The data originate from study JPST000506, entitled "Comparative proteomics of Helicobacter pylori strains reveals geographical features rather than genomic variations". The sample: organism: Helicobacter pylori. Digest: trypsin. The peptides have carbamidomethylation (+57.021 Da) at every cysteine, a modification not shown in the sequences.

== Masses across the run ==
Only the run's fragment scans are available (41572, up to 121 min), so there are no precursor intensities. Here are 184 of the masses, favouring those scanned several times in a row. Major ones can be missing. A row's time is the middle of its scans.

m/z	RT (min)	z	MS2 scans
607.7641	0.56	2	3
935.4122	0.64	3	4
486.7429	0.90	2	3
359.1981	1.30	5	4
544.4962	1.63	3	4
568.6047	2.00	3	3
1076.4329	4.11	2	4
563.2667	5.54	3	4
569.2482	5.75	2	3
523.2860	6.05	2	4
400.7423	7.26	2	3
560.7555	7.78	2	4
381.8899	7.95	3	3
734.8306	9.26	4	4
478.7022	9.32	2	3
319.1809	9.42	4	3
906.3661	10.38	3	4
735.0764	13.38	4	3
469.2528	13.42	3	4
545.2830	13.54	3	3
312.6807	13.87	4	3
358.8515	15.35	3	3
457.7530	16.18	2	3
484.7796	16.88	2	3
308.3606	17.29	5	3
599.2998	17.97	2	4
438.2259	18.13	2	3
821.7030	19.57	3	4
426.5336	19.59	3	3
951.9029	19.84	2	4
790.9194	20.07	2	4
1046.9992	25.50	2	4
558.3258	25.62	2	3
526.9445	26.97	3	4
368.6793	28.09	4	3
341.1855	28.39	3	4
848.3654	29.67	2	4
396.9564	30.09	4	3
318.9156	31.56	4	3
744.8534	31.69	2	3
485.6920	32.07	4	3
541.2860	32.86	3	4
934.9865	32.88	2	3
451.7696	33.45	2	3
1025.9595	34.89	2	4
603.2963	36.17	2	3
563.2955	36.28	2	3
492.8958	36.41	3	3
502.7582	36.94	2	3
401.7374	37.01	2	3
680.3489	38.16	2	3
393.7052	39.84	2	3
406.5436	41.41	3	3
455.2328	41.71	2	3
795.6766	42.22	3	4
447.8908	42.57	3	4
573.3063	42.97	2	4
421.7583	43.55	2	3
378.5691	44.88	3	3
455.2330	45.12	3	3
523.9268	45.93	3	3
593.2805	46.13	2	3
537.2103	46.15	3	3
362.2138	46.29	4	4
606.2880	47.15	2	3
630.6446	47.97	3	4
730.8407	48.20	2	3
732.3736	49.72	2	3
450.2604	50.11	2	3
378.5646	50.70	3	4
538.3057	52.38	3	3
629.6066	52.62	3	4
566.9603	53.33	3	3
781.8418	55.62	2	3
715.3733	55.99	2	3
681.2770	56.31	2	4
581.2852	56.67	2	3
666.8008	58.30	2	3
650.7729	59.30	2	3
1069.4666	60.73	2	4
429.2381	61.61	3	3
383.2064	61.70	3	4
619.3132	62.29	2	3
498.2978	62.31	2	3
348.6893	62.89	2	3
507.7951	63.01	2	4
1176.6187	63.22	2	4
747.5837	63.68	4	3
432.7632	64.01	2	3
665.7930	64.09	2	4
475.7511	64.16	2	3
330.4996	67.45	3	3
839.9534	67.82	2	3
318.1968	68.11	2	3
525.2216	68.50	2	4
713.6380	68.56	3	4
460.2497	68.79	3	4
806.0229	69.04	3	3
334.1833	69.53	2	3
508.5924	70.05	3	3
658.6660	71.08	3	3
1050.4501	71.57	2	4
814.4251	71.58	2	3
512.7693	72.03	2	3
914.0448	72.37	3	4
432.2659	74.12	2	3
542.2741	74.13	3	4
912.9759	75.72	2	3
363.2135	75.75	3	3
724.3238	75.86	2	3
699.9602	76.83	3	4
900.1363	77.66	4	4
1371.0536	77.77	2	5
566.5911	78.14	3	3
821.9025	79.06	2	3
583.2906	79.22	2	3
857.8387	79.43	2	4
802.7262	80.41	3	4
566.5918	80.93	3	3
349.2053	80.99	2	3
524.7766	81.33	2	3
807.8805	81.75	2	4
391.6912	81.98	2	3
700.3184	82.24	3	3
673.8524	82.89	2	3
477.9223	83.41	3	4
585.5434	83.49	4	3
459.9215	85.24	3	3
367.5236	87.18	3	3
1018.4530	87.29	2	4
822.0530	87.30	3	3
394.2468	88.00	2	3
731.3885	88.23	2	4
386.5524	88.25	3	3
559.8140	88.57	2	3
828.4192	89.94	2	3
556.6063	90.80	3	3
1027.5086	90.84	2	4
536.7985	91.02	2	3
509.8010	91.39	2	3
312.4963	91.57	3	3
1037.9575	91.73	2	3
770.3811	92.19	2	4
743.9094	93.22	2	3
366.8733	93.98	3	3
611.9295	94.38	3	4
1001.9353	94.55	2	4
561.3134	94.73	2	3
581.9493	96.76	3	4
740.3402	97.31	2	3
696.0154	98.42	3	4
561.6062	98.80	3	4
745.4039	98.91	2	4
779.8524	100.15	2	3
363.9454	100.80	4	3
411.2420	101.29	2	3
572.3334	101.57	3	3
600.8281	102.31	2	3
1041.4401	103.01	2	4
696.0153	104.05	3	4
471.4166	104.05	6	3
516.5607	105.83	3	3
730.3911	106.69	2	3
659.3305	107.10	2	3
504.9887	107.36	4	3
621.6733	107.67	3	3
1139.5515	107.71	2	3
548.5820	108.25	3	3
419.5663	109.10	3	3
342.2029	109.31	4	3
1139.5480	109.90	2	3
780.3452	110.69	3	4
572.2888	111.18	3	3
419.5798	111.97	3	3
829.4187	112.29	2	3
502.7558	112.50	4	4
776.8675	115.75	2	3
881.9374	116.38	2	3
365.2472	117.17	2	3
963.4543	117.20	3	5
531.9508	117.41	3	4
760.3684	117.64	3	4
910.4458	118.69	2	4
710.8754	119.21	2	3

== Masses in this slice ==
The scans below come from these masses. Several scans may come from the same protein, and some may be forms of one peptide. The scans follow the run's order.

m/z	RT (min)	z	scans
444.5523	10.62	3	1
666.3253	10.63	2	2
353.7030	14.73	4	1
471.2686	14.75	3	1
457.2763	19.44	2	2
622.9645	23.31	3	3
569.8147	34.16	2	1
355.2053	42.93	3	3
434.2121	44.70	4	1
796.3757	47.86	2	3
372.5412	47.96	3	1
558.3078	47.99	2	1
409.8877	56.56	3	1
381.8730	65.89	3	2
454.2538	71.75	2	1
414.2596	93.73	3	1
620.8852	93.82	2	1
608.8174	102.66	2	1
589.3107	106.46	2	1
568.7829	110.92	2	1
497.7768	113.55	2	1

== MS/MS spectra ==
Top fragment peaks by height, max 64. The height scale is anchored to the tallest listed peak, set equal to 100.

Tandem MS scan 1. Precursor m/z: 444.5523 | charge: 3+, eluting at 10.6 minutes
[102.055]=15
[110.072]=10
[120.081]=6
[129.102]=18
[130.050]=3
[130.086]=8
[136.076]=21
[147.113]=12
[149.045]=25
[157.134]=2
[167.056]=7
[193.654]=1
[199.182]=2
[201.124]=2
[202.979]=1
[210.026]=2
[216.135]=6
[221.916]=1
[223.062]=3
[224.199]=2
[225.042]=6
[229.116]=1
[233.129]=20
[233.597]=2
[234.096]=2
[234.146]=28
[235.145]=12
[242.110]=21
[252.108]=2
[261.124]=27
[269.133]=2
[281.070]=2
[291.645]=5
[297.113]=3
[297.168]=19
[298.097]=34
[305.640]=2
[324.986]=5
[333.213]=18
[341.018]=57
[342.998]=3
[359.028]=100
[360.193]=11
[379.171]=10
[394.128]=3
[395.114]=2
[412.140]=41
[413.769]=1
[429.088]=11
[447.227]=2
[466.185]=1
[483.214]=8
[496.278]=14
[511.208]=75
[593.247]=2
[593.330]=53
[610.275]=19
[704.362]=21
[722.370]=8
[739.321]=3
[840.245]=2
Top hit: CHNVVEPYVSK
Chance of being right: 99%
From: Valine--tRNA ligase (valS, P56000)
Ion assignments: 147.113 -> y1, 234.146 -> y2, 333.213 -> y3, 496.278 -> y4, 593.330 -> y5, 297.168 -> y5^2, 722.370 -> y6, 298.097 -> b2, 412.140 -> b3, 511.208 -> b4, 610.275 -> b5, 305.640 -> b5^2, 739.321 -> b6, 129.102 -> y1-18, 130.086 -> y1-17, 216.135 -> y2-18, 704.362 -> y6-18, 394.128 -> b3-18, 395.114 -> b3-17, 593.247 -> b5-17, 483.214 -> a4, 201.124 -> int(VE-28), 229.116 -> int(VE), 233.129 -> int(PY-28), 252.108 -> int(HN), 261.124 -> int(PY), 360.193 -> int(PYV), 447.227 -> int(PYVS), 102.055 -> Imm-E, 110.072 -> Imm-H, 136.076 -> Imm-Y

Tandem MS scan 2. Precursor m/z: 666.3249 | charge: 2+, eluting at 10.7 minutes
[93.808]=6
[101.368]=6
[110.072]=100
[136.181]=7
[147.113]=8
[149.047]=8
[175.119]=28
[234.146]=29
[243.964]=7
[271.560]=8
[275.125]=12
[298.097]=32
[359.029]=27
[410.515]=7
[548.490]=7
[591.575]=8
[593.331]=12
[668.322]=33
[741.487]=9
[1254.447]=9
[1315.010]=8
Same neutral mass as scan 1, in a different charge state and at about the same time. Shared peaks include scan 1's b2, y1, y2 and y5.
Top hit: CHNVVEPYVSK
Chance of being right: 90%
From: Valine--tRNA ligase (valS, P56000)
Ion assignments: 147.113 -> y1, 234.146 -> y2, 593.331 -> y5, 298.097 -> b2, 110.072 -> Imm-H

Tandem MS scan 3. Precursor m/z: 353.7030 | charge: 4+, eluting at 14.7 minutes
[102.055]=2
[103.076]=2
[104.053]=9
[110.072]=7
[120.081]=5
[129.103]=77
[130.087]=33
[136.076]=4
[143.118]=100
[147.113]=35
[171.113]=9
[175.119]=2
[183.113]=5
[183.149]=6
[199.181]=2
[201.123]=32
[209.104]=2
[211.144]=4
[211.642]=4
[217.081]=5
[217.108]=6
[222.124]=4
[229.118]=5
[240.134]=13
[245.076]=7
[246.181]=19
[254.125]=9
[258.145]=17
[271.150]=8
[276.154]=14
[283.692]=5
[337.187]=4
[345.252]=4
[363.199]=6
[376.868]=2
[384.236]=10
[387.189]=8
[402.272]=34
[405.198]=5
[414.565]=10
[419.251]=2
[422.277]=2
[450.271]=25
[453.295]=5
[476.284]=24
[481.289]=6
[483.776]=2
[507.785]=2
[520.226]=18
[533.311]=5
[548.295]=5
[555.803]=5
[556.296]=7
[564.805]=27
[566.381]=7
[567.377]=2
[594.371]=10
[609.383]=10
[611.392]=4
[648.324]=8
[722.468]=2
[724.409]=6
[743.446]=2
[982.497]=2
Top hit: GLLNRPLKDEEK
Chance of being right: 99%
From: Periplasmic protein (NCTC13094_00015, A0A377RNZ7)
Ion assignments: 147.113 -> y1, 276.154 -> y2, 405.198 -> y3, 520.226 -> y4, 648.324 -> y5, 507.785 -> y8^2, 564.805 -> y9^2, 376.868 -> y9^3, 414.565 -> y10^3, 171.113 -> b2, 129.103 -> y1-18, 130.087 -> y1-17, 258.145 -> y2-18, 387.189 -> y3-18, 555.803 -> y9-18^2, 556.296 -> y9-17^2, 143.118 -> a2, 183.149 -> int(PL-28), 211.144 -> int(PL), 217.081 -> int(DE-28), 245.076 -> int(DE), 271.150 -> int(NR), 384.236 -> int(LNR), 481.289 -> int(LNRP), 102.055 -> Imm-E

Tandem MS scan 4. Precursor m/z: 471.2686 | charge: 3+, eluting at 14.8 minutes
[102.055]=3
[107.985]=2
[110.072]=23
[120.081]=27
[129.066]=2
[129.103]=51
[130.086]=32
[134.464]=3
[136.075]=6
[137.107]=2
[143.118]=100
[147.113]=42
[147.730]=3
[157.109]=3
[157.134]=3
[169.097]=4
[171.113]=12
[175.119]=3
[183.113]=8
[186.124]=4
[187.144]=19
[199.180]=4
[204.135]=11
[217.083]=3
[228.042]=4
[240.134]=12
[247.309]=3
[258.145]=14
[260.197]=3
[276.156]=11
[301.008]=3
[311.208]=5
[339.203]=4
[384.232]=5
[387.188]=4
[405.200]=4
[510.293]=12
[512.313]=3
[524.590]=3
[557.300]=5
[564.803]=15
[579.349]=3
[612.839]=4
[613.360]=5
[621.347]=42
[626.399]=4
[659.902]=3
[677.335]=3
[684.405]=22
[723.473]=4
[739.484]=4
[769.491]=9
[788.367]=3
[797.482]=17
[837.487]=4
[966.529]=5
Same neutral mass as scan 3, at another charge and at about the same time. Recurring here: scan 3's b2, y1, y2, y3 and y9^2.
Top hit: GLLNRPLKDEEK
Chance of being right: 90%
From: Periplasmic protein (NCTC13094_00015, A0A377RNZ7)
Ion assignments: 147.113 -> y1, 276.156 -> y2, 405.200 -> y3, 564.803 -> y9^2, 621.347 -> y10^2, 171.113 -> b2, 129.103 -> y1-18, 130.086 -> y1-17, 258.145 -> y2-18, 387.188 -> y3-18, 612.839 -> y10-17^2, 143.118 -> a2, 102.055 -> Imm-E

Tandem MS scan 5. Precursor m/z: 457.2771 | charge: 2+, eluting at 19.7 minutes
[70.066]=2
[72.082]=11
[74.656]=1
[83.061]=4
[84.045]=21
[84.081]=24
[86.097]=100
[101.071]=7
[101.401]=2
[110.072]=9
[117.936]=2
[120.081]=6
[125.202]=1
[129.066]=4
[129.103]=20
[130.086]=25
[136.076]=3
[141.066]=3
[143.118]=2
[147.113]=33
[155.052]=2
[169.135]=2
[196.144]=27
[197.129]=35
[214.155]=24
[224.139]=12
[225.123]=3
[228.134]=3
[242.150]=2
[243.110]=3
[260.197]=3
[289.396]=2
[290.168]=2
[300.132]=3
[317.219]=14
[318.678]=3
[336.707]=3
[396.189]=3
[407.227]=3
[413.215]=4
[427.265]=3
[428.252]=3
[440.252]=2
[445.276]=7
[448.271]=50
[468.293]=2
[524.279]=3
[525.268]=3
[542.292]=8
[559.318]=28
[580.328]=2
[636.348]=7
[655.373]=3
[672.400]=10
Top hit: QLLNQGIK
Chance of being right: 99%
From: a variant or close relative of Valine--tRNA ligase (valS, P56000)
Ion assignments: 147.113 -> y1, 260.197 -> y2, 317.219 -> y3, 445.276 -> y4, 559.318 -> y5, 672.400 -> y6, 336.707 -> y6^2, 242.150 -> b2, 129.103 -> y1-18, 130.086 -> y1-17, 427.265 -> y4-18, 428.252 -> y4-17, 542.292 -> y5-17, 655.373 -> y6-17, 224.139 -> b2-18, 225.123 -> b2-17, 636.348 -> b6-18, 101.071 -> a1, 214.155 -> a2, 448.271 -> precursor-18^2, 228.134 -> int(LN), 243.110 -> int(NQ), 300.132 -> int(NQG), 413.215 -> int(LNQG), 84.045 -> Imm-Q-17, 84.081 -> Imm-K-17, 86.097 -> Imm-L/I

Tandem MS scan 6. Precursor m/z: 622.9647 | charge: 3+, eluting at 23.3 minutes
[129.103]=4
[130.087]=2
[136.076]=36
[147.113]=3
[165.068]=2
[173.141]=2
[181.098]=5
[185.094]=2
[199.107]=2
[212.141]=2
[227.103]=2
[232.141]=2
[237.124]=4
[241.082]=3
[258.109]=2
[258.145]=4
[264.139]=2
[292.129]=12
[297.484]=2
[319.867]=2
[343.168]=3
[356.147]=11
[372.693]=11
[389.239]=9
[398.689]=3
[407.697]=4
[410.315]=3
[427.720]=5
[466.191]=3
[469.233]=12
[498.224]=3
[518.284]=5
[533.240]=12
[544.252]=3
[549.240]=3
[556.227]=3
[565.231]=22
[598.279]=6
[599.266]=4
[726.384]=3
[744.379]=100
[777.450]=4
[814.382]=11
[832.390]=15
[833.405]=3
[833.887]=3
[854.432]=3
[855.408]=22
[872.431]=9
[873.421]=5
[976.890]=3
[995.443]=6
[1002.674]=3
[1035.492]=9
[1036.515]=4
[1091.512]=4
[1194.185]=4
Top hit: M[Oxidation]KQEPTTYQPEEIEK
Chance of being right: 99%
From: Valine--tRNA ligase (valS, P56000)
Ion assignments: 147.113 -> y1, 389.239 -> y3, 518.284 -> y4, 744.379 -> y6, 372.693 -> y6^2, 872.431 -> y7, 1035.492 -> y8, 533.240 -> b4, 832.390 -> b7, 995.443 -> b8, 498.224 -> b8^2, 129.103 -> y1-18, 130.087 -> y1-17, 258.145 -> y2-18, 854.432 -> y7-18, 855.408 -> y7-17, 427.720 -> y7-18^2, 212.141 -> b2-64, 814.382 -> b7-18, 407.697 -> b7-18^2, 181.098 -> int(PT-18), 199.107 -> int(PT), 227.103 -> int(EP), 258.109 -> int(QE), 292.129 -> int(YQ), 356.147 -> int(PEE), 469.233 -> int(PEEI), 136.076 -> Imm-Y

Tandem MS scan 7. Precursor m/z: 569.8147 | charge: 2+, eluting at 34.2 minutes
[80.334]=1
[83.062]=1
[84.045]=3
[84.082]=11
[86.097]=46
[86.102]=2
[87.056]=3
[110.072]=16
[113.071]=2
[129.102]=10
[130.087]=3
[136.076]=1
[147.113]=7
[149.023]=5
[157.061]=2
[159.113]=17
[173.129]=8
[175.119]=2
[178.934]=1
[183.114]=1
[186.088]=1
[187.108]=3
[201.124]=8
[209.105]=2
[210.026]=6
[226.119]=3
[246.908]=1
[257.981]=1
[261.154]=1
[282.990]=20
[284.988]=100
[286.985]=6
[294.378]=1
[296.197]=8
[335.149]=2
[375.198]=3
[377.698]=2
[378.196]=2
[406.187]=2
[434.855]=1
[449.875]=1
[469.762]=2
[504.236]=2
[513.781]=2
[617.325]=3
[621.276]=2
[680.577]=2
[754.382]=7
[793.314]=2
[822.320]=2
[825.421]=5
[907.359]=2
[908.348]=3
Top hit: LSIAHLENNK
Chance of being right: 99%
From: a variant or close relative of Valine--tRNA ligase (valS, P56000)
Ion assignments: 147.113 -> y1, 261.154 -> y2, 375.198 -> y3, 504.236 -> y4, 617.325 -> y5, 754.382 -> y6, 377.698 -> y6^2, 825.421 -> y7, 469.762 -> y8^2, 201.124 -> b2, 129.102 -> y1-18, 130.087 -> y1-17, 183.114 -> b2-18, 296.197 -> b3-18, 173.129 -> a2, 84.045 -> Imm-E-18, 84.082 -> Imm-K-17, 86.097 -> Imm-L/I, 87.056 -> Imm-N, 110.072 -> Imm-H

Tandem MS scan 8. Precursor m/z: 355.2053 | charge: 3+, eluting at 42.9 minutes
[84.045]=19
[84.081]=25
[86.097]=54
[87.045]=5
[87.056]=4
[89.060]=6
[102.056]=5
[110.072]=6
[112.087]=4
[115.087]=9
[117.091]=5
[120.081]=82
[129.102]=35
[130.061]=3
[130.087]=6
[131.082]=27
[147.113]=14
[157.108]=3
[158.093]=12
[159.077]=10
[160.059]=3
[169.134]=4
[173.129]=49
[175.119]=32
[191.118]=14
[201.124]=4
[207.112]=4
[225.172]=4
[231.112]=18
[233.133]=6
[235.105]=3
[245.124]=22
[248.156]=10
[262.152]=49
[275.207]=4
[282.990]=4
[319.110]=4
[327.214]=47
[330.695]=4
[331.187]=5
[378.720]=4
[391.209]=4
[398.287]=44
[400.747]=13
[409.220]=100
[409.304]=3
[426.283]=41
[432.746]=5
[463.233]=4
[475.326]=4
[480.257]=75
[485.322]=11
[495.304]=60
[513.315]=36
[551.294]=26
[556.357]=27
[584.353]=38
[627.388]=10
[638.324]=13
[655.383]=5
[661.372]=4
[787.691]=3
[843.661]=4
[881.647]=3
Top hit: RLGVSAAFSR
Chance of being right: 99%
From: Valine--tRNA ligase (valS, P56000)
Ion assignments: 175.119 -> y1, 262.152 -> y2, 409.220 -> y3, 480.257 -> y4, 551.294 -> y5, 638.324 -> y6, 327.214 -> b3, 426.283 -> b4, 513.315 -> b5, 584.353 -> b6, 655.383 -> b7, 157.108 -> y1-18, 158.093 -> y1-17, 245.124 -> y2-17, 391.209 -> y3-18, 463.233 -> y4-17, 495.304 -> b5-18, 248.156 -> b5-18^2, 398.287 -> a4, 485.322 -> a5, 556.357 -> a6, 131.082 -> int(SA-28), 159.077 -> int(SA), 86.097 -> Imm-L/I, 112.087 -> Imm-R-17, 120.081 -> Imm-F

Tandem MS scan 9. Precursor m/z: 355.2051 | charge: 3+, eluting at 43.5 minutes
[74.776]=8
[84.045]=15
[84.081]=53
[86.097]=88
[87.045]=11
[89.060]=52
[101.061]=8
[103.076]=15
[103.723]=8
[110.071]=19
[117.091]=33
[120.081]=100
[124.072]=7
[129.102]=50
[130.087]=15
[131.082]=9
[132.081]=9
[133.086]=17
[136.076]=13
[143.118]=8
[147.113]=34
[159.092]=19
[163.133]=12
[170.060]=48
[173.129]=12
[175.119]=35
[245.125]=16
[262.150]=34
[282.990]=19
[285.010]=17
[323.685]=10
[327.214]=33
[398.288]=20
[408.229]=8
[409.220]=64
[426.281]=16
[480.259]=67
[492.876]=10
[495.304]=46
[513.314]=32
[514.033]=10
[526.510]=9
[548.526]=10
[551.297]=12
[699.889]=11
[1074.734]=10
Same precursor as scan 8. The peaks in common include that scan's b3, b4, b5, y1, y2, y3, y4 and y5.
Top hit: RLGVSAAFSR
Chance of being right: 99%
From: Valine--tRNA ligase (valS, P56000)
Ion assignments: 175.119 -> y1, 262.150 -> y2, 409.220 -> y3, 480.259 -> y4, 551.297 -> y5, 327.214 -> b3, 426.281 -> b4, 513.314 -> b5, 245.125 -> y2-17, 495.304 -> b5-18, 398.288 -> a4, 86.097 -> Imm-L/I, 120.081 -> Imm-F

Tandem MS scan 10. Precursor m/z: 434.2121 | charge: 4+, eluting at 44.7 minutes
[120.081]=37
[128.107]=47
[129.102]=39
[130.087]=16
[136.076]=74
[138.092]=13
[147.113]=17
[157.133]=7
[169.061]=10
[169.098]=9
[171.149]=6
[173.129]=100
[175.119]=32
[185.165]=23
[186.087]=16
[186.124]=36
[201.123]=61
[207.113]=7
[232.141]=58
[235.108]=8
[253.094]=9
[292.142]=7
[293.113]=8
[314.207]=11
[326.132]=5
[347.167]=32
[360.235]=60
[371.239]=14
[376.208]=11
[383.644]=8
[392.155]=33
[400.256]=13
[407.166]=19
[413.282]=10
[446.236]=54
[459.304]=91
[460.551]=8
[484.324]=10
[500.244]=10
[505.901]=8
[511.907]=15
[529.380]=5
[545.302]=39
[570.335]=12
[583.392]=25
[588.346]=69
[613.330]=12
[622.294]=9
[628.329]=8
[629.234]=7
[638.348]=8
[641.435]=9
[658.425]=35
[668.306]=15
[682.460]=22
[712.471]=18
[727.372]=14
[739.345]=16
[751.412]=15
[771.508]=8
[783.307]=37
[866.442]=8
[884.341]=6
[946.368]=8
Top hit: VTPGHDFNDYEVGKR
Chance of being right: 99%
From: Valine--tRNA ligase (valS, P56000)
Ion assignments: 175.119 -> y1, 360.235 -> y3, 459.304 -> y4, 588.346 -> y5, 751.412 -> y6, 376.208 -> y6^2, 866.442 -> y7, 460.551 -> y11^3, 511.907 -> y13^3, 201.123 -> b2, 570.335 -> y5-18, 173.129 -> a2, 186.124 -> int(GK), 253.094 -> int(HD), 292.142 -> int(PGH), 293.113 -> int(YE), 407.166 -> int(PGHD), 120.081 -> Imm-F, 136.076 -> Imm-Y

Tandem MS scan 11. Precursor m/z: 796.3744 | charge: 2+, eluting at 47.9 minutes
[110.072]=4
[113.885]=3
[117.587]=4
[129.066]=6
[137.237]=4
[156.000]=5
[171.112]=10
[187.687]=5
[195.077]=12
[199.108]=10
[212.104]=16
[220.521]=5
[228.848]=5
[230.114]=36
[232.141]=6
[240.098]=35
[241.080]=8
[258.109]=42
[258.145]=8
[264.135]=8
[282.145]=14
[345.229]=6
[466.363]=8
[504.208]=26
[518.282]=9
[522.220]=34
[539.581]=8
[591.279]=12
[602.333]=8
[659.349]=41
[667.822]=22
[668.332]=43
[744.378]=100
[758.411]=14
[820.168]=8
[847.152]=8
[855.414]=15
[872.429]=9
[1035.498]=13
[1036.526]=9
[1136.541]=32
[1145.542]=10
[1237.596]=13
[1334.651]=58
Relative to scan 6, this peptide measures about 275.14 Da lighter. The peaks in common include scan 6's y4, y6, y7 and y8. Shifted by that mass: scan 6's b4 to 258.109 (b2 here).
Top hit: QEPTTYQPEEIEK
Chance of being right: 99%
From: Valine--tRNA ligase (valS, P56000)
Ion assignments: 518.282 -> y4, 744.378 -> y6, 872.429 -> y7, 1035.498 -> y8, 1136.541 -> y9, 1237.596 -> y10, 1334.651 -> y11, 667.822 -> y11^2, 258.109 -> b2, 258.145 -> y2-18, 855.414 -> y7-17, 240.098 -> b2-18, 241.080 -> b2-17, 230.114 -> a2, 171.112 -> int(PT-28), 199.108 -> int(PT), 591.279 -> int(PTTYQ)

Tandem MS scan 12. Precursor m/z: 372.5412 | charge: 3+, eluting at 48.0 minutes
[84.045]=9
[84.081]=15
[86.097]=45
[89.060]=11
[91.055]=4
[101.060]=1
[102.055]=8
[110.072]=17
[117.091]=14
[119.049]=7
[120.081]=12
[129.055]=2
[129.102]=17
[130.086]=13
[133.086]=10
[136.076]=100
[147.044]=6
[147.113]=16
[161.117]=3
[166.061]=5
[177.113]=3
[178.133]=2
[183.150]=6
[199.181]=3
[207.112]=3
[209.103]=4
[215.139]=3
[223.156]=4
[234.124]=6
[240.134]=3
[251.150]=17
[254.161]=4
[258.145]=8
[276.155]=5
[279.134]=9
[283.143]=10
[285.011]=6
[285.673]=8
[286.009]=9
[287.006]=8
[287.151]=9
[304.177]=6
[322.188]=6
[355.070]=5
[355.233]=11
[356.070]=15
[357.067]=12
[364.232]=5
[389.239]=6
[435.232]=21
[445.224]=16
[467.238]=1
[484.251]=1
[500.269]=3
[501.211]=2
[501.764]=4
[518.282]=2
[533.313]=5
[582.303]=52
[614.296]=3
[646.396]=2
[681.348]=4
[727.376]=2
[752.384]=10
Top hit: LLHAYELEK
Chance of being right: 99%
From: Periplasmic protein (NCTC13094_00015, A0A377RNZ7)
Ion assignments: 147.113 -> y1, 276.155 -> y2, 389.239 -> y3, 518.282 -> y4, 681.348 -> y5, 752.384 -> y6, 445.224 -> y7^2, 501.764 -> y8^2, 364.232 -> b3, 727.376 -> b6, 129.102 -> y1-18, 130.086 -> y1-17, 258.145 -> y2-18, 500.269 -> y4-18, 199.181 -> a2, 209.103 -> int(HA), 223.156 -> int(LH-28), 251.150 -> int(LH), 322.188 -> int(LHA), 501.211 -> int(HAYE), 84.045 -> Imm-E-18, 84.081 -> Imm-K-17, 86.097 -> Imm-L/I, 102.055 -> Imm-E, 110.072 -> Imm-H, 136.076 -> Imm-Y

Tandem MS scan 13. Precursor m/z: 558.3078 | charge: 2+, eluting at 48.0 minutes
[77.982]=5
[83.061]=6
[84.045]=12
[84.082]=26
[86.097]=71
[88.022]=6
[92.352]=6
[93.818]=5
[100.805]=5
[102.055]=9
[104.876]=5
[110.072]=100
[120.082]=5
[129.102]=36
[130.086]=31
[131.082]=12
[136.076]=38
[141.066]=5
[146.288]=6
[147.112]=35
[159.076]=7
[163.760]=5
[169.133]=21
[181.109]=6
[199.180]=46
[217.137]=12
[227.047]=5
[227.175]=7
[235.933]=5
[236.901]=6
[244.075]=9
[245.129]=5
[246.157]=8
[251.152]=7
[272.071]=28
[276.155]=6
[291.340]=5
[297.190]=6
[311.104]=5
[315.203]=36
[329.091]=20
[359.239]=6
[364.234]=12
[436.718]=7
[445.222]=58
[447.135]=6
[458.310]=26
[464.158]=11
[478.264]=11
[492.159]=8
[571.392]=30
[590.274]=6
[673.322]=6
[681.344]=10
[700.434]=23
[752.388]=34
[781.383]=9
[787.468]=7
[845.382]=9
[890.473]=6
Same neutral mass as scan 12, at another charge and at about the same time. Shared peaks include that scan's b3, y1, y2, y5, y6 and y7^2.
Top hit: LLHAYELEK
Chance of being right: 95%
From: Periplasmic protein (NCTC13094_00015, A0A377RNZ7)
Ion assignments: 147.112 -> y1, 276.155 -> y2, 681.344 -> y5, 752.388 -> y6, 445.222 -> y7^2, 227.175 -> b2, 364.234 -> b3, 129.102 -> y1-18, 130.086 -> y1-17, 199.180 -> a2, 251.152 -> int(LH), 84.045 -> Imm-E-18, 84.082 -> Imm-K-17, 86.097 -> Imm-L/I, 102.055 -> Imm-E, 110.072 -> Imm-H, 136.076 -> Imm-Y

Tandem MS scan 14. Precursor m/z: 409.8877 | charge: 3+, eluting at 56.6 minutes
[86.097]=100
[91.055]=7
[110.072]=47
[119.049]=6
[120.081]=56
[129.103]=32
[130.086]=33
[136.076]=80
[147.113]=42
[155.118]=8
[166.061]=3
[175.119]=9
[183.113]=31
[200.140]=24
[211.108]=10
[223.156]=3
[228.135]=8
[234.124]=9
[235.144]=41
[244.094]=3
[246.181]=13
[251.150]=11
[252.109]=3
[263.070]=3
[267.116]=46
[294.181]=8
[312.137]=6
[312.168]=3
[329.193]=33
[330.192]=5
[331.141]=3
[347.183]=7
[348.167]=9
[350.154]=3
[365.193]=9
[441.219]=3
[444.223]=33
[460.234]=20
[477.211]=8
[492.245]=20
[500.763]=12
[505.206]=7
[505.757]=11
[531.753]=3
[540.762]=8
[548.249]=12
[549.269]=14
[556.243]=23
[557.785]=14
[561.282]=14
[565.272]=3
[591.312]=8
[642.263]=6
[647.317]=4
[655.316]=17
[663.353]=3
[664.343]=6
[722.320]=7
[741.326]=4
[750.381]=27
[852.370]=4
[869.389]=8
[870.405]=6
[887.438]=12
Top hit: LNLHNENFVK
Chance of being right: 99%
From: Valine--tRNA ligase (valS, P56000)
Ion assignments: 147.113 -> y1, 246.181 -> y2, 750.381 -> y6, 887.438 -> y7, 444.223 -> y7^2, 500.763 -> y8^2, 557.785 -> y9^2, 228.135 -> b2, 129.103 -> y1-18, 130.086 -> y1-17, 870.405 -> y7-17, 549.269 -> y9-17^2, 211.108 -> b2-17, 200.140 -> a2, 223.156 -> int(LH-28), 244.094 -> int(NE), 251.150 -> int(LH), 252.109 -> int(HN), 365.193 -> int(NLH), 505.206 -> int(NENF), 86.097 -> Imm-L/I, 110.072 -> Imm-H, 120.081 -> Imm-F

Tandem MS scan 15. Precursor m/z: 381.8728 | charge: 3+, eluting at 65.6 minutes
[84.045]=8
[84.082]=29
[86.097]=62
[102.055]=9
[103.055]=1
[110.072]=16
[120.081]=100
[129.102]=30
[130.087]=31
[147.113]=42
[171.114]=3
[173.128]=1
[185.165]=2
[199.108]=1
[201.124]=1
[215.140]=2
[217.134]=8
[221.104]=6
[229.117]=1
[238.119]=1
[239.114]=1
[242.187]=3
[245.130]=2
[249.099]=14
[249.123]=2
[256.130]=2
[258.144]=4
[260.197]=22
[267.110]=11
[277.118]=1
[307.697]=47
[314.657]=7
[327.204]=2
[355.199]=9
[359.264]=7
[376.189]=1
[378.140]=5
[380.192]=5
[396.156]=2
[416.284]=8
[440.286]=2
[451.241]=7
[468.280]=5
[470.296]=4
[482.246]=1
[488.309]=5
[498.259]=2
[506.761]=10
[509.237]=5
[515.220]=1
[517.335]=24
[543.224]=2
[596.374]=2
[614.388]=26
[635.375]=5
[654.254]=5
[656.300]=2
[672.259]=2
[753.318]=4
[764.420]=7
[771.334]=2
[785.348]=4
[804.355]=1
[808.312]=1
Top hit: LEHEFEVIK
Chance of being right: 99%
From: Valine--tRNA ligase (valS, P56000)
Ion assignments: 147.113 -> y1, 260.197 -> y2, 359.264 -> y3, 488.309 -> y4, 635.375 -> y5, 764.420 -> y6, 451.241 -> y7^2, 380.192 -> b3, 509.237 -> b4, 656.300 -> b5, 785.348 -> b6, 129.102 -> y1-18, 130.087 -> y1-17, 242.187 -> y2-18, 470.296 -> y4-18, 506.761 -> y8-18^2, 215.140 -> a2, 201.124 -> int(EV-28), 229.117 -> int(EV), 239.114 -> int(EH-28), 249.099 -> int(EH-18), 249.123 -> int(EF-28), 267.110 -> int(EH), 277.118 -> int(EF), 376.189 -> int(FEV), 84.045 -> Imm-E-18, 84.082 -> Imm-K-17, 86.097 -> Imm-L/I, 102.055 -> Imm-E, 110.072 -> Imm-H, 120.081 -> Imm-F

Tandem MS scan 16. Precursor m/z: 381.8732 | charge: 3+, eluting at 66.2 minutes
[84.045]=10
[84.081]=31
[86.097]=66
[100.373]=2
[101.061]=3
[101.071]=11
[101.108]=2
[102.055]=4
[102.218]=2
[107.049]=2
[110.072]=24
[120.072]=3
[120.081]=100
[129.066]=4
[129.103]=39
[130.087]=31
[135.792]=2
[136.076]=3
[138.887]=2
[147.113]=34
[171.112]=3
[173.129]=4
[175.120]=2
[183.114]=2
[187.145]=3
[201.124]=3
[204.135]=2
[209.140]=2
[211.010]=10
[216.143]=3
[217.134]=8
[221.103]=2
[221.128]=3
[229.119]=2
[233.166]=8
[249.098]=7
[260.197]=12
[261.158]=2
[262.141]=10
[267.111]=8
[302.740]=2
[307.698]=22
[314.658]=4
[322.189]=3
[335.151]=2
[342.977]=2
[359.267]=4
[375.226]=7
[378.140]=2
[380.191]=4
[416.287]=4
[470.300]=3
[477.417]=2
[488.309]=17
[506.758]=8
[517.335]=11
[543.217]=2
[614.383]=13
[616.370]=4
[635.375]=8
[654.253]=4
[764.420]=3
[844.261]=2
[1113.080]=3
Same precursor as scan 15. The peaks in common include that scan's b3, y1, y2, y3, y4, y5 and y6.
Top hit: LEHEFEVIK
Chance of being right: 99%
From: Valine--tRNA ligase (valS, P56000)
Ion assignments: 147.113 -> y1, 260.197 -> y2, 359.267 -> y3, 488.309 -> y4, 635.375 -> y5, 764.420 -> y6, 380.191 -> b3, 129.103 -> y1-18, 130.087 -> y1-17, 470.300 -> y4-18, 506.758 -> y8-18^2, 201.124 -> int(EV-28), 229.119 -> int(EV), 249.098 -> int(EH-18), 267.111 -> int(EH), 543.217 -> int(EHEF), 84.045 -> Imm-E-18, 84.081 -> Imm-K-17, 86.097 -> Imm-L/I, 101.108 -> Imm-K, 102.055 -> Imm-E, 110.072 -> Imm-H, 120.081 -> Imm-F

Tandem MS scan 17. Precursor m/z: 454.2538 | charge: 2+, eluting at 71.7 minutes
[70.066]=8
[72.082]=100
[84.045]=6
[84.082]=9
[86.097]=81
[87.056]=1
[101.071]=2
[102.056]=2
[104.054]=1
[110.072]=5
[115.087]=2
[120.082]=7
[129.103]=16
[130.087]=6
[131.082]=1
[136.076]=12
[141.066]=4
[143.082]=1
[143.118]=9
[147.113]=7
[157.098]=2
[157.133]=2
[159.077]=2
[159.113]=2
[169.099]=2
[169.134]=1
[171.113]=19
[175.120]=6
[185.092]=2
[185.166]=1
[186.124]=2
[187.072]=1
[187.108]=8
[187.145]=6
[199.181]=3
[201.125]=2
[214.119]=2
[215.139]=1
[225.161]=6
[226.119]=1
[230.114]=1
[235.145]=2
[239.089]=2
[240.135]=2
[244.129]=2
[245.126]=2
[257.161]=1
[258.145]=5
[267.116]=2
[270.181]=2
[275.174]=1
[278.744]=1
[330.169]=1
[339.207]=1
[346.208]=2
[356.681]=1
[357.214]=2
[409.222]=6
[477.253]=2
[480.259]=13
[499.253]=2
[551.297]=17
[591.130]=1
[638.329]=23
Compared with scan 9, this peptide measures about 156.10 Da lighter. Recurring here: scan 9's y1, y3, y4 and y5. Moved by the same mass: scan 9's b3 to 171.113 (b2 here), b4 to 270.181 (b3 here), b5 to 357.214 (b4 here).
Top hit: LGVSAAFSR
Chance of being right: 99%
From: Valine--tRNA ligase (valS, P56000)
Ion assignments: 175.120 -> y1, 409.222 -> y3, 480.259 -> y4, 551.297 -> y5, 638.329 -> y6, 171.113 -> b2, 270.181 -> b3, 357.214 -> b4, 245.126 -> y2-17, 339.207 -> b4-18, 143.118 -> a2, 115.087 -> int(AA-28), 129.103 -> int(GV-28), 131.082 -> int(SA-28), 141.066 -> int(SA-18), 143.082 -> int(AA), 157.098 -> int(GV), 159.077 -> int(SA), 159.113 -> int(VS-28), 169.099 -> int(VS-18), 187.108 -> int(VS), 226.119 -> int(GVS-18), 230.114 -> int(SAA), 240.135 -> int(VSA-18), 244.129 -> int(GVS), 258.145 -> int(VSA), 72.082 -> Imm-V, 86.097 -> Imm-L/I, 120.082 -> Imm-F

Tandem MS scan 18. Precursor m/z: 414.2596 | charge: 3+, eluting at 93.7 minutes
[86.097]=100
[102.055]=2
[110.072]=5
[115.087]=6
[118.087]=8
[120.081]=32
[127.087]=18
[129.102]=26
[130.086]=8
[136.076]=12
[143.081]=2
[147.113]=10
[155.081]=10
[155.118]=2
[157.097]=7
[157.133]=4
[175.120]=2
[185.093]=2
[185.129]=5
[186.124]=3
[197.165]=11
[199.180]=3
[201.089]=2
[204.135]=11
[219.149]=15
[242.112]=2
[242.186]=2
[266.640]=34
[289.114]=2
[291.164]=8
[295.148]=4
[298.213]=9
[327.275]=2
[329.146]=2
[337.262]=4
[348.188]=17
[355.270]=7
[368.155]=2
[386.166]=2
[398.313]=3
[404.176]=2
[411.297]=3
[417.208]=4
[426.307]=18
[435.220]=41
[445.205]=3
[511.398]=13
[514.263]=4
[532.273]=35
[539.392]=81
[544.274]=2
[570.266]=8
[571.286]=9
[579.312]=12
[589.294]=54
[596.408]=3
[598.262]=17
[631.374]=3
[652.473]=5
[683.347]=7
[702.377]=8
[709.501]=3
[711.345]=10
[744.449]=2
Top hit: KLIALLGPSGSGK
Chance of being right: 99%
From: tRNA dimethylallyltransferase (miaA, A0AAE7APZ6)
Ion assignments: 147.113 -> y1, 204.135 -> y2, 291.164 -> y3, 348.188 -> y4, 435.220 -> y5, 532.273 -> y6, 266.640 -> y6^2, 589.294 -> y7, 295.148 -> y7^2, 702.377 -> y8, 242.186 -> b2, 355.270 -> b3, 426.307 -> b4, 539.392 -> b5, 652.473 -> b6, 709.501 -> b7, 129.102 -> y1-18, 130.086 -> y1-17, 186.124 -> y2-18, 417.208 -> y5-18, 514.263 -> y6-18, 571.286 -> y7-18, 337.262 -> b3-18, 327.275 -> a3, 398.313 -> a4, 511.398 -> a5, 127.087 -> int(GP-28), 155.081 -> int(GP), 157.097 -> int(PS-28), 157.133 -> int(IA-28), 185.093 -> int(PS), 185.129 -> int(IA), 242.112 -> int(GPS), 289.114 -> int(SGSG), 298.213 -> int(LIA), 329.146 -> int(PSGS), 386.166 -> int(PSGSG), 411.297 -> int(LIAL), 86.097 -> Imm-L/I

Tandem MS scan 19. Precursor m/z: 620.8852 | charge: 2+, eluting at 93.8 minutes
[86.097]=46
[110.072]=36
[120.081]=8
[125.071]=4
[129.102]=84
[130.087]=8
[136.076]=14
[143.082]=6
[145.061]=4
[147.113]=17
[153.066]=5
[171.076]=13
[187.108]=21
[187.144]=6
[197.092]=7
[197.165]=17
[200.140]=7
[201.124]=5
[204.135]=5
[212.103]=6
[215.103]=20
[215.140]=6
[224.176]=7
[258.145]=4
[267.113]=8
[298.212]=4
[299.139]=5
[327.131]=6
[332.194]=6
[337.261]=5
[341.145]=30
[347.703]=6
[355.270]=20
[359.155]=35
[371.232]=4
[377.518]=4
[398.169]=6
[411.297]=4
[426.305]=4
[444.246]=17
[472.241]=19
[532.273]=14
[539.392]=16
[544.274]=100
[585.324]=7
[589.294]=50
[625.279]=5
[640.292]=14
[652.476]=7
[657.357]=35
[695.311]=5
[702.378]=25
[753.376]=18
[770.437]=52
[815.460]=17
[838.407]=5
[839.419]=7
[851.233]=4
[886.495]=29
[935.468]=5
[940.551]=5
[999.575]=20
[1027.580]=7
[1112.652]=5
The same neutral mass as scan 18, in a different charge state and at about the same time. Shared peaks include scan 18's b4, b5, b6, y1, y2, y6, y7 and y8.
Top hit: KLIALLGPSGSGK
Chance of being right: 99%
From: tRNA dimethylallyltransferase (miaA, A0AAE7APZ6)
Ion assignments: 147.113 -> y1, 204.135 -> y2, 532.273 -> y6, 589.294 -> y7, 702.378 -> y8, 815.460 -> y9, 886.495 -> y10, 999.575 -> y11, 355.270 -> b3, 426.305 -> b4, 539.392 -> b5, 652.476 -> b6, 129.102 -> y1-18, 130.087 -> y1-17, 187.108 -> y2-17, 224.176 -> b2-18, 337.261 -> b3-18, 298.212 -> int(LIA), 411.297 -> int(LIAL), 86.097 -> Imm-L/I

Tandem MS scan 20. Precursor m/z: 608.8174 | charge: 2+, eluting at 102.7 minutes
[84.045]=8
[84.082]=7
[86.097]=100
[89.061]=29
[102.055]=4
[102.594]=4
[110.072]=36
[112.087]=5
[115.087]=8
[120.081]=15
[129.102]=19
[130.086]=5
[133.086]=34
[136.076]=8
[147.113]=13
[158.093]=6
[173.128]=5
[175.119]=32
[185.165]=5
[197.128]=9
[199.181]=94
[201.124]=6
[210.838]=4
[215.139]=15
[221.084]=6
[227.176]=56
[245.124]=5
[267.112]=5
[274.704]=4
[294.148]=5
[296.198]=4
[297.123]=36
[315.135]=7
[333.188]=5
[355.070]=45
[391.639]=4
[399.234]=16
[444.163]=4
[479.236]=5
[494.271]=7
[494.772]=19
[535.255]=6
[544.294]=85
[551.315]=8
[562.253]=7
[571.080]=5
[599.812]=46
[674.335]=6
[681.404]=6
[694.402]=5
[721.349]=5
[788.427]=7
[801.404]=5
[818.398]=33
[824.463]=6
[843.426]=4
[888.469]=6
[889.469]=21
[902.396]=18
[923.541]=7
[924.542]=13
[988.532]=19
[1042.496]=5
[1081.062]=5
Top hit: ELRPWCISR
Chance of being right: 95%
From: Valine--tRNA ligase (valS, P56000)
Ion assignments: 175.119 -> y1, 535.255 -> y4, 721.349 -> y5, 818.398 -> y6, 544.294 -> y8^2, 399.234 -> b3, 1042.496 -> b8, 158.093 -> y1-17, 245.124 -> y2-17, 479.236 -> y7-17^2, 102.055 -> a1, 215.139 -> a2, 599.812 -> precursor-18^2, 84.045 -> Imm-E-18, 86.097 -> Imm-L/I, 112.087 -> Imm-R-17

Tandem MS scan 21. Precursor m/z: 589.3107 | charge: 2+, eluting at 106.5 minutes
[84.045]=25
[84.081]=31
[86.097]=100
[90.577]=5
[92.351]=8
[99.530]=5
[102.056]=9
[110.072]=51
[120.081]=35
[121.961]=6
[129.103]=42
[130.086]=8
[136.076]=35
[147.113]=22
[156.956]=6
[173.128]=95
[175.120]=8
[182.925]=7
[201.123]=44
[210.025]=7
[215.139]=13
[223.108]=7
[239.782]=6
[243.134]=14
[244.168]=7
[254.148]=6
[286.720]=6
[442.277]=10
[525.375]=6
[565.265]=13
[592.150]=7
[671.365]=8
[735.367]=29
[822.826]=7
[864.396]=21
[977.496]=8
Top hit: SILEGLSSM[Oxidation]PK
Chance of being right: 99%
From: tRNA dimethylallyltransferase (miaA, A0AAE7APZ6)
Ion assignments: 147.113 -> y1, 244.168 -> y2, 565.265 -> y5, 735.367 -> y7, 977.496 -> y9, 201.123 -> b2, 129.103 -> y1-18, 130.086 -> y1-17, 173.128 -> a2, 215.139 -> int(LE-28), 243.134 -> int(LE), 84.045 -> Imm-E-18, 84.081 -> Imm-K-17, 86.097 -> Imm-L/I, 102.056 -> Imm-E

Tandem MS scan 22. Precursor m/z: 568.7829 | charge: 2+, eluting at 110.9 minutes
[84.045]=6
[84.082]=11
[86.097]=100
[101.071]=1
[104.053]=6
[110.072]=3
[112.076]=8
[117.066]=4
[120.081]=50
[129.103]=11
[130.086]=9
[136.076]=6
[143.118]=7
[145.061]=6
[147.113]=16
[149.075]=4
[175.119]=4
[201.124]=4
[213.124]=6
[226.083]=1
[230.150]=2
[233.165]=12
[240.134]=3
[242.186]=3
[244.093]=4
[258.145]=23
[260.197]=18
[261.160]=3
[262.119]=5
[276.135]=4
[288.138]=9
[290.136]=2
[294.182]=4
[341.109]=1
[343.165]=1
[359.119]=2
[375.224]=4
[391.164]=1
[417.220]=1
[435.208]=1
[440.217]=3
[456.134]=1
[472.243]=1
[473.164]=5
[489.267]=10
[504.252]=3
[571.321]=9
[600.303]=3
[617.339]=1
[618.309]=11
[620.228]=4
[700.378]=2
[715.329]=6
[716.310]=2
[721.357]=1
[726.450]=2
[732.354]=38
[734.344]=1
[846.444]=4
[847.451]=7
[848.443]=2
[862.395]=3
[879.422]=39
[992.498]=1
Top hit: SGLFNENDLK
Chance of being right: 99%
From: a variant or close relative of Valine--tRNA ligase (valS, P56000)
Ion assignments: 147.113 -> y1, 260.197 -> y2, 375.224 -> y3, 489.267 -> y4, 618.309 -> y5, 732.354 -> y6, 879.422 -> y7, 440.217 -> y7^2, 992.498 -> y8, 145.061 -> b2, 258.145 -> b3, 129.103 -> y1-18, 130.086 -> y1-17, 242.186 -> y2-18, 472.243 -> y4-17, 600.303 -> y5-18, 715.329 -> y6-17, 862.395 -> y7-17, 240.134 -> b3-18, 117.066 -> a2, 230.150 -> a3, 226.083 -> int(NE-18), 233.165 -> int(LF-28), 244.093 -> int(NE), 261.160 -> int(LF), 262.119 -> int(FN), 341.109 -> int(END-18), 359.119 -> int(END), 391.164 -> int(FNE), 473.164 -> int(NEND), 84.045 -> Imm-E-18, 84.082 -> Imm-K-17, 86.097 -> Imm-L/I, 120.081 -> Imm-F

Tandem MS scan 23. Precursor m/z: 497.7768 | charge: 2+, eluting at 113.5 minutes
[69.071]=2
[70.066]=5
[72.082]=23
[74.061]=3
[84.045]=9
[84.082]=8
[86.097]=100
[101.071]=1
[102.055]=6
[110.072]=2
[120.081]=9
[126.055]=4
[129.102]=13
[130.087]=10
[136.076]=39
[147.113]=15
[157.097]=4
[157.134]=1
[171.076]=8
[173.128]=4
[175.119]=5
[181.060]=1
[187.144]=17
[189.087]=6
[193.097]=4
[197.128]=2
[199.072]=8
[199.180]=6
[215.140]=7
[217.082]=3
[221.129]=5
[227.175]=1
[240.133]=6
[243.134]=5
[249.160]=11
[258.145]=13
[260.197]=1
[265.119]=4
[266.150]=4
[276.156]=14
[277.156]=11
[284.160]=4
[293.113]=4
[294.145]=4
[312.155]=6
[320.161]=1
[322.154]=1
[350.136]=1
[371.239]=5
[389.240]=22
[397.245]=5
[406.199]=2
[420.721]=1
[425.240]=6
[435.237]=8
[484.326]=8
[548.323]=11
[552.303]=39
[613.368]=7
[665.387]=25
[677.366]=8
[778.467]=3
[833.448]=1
Top hit: ESILYLEK
Chance of being right: 99%
From: tRNA dimethylallyltransferase (miaA, A0AAE7APZ6)
Ion assignments: 147.113 -> y1, 276.156 -> y2, 389.240 -> y3, 552.303 -> y4, 665.387 -> y5, 778.467 -> y6, 217.082 -> b2, 129.102 -> y1-18, 130.087 -> y1-17, 258.145 -> y2-18, 199.072 -> b2-18, 312.155 -> b3-18, 425.240 -> b4-18, 102.055 -> a1, 189.087 -> a2, 199.180 -> int(IL-28), 215.140 -> int(LE-28), 227.175 -> int(IL), 243.134 -> int(LE), 249.160 -> int(LY-28), 277.156 -> int(LY), 406.199 -> int(YLE), 84.045 -> Imm-E-18, 84.082 -> Imm-K-17, 86.097 -> Imm-L/I, 136.076 -> Imm-Y
Another precursor seems to contribute: VGYEIIM[Oxidation]R, 2+, precursor 498.76. Ions: 157.097 -> b2, 175.119 -> y1, 320.161 -> b3, 322.154 -> y2, 435.237 -> y3, 548.323 -> y4, 677.366 -> y5

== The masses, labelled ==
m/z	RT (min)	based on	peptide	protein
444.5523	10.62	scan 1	CHNVVEPYVSK	valS
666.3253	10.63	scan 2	CHNVVEPYVSK	valS
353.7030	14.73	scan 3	GLLNRPLKDEEK	Periplasmic protein (A0A377RNZ7)
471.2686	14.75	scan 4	GLLNRPLKDEEK	Periplasmic protein (A0A377RNZ7)
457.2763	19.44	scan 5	QLLNQGIK	a variant or close relative of valS
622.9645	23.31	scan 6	M[Oxidation]KQEPTTYQPEEIEK	valS
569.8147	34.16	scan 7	LSIAHLENNK	a variant or close relative of valS
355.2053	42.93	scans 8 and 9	RLGVSAAFSR	valS
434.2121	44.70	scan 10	VTPGHDFNDYEVGKR	valS
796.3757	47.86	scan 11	QEPTTYQPEEIEK	valS
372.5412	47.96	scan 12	LLHAYELEK	Periplasmic protein (A0A377RNZ7)
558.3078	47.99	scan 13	LLHAYELEK	Periplasmic protein (A0A377RNZ7)
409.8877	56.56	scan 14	LNLHNENFVK	valS
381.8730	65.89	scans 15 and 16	LEHEFEVIK	valS
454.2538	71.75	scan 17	LGVSAAFSR	valS
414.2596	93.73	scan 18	KLIALLGPSGSGK	miaA
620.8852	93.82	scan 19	KLIALLGPSGSGK	miaA
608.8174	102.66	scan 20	ELRPWCISR	valS
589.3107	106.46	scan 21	SILEGLSSM[Oxidation]PK	miaA
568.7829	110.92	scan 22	SGLFNENDLK	a variant or close relative of valS
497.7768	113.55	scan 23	ESILYLEK	miaA

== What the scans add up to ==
- Scans 1, 2, 5, 6, 7, 8, 9, 10, 11, 14, 15, 16, 17, 20 and 22: 12 peptides of Valine--tRNA ligase (valS, P56000) or of its close relatives.
- Scans 3, 4, 12 and 13: 2 peptides of Periplasmic protein (NCTC13094_00015, A0A377RNZ7). These scans cover residues 94-105 and 146-154 of its 339 residues.
- Scans 18, 19, 21 and 23: 3 peptides of tRNA dimethylallyltransferase (miaA, A0AAE7APZ6). These scans cover residues 14-26, 115-125 and 250-257 of its 312 residues.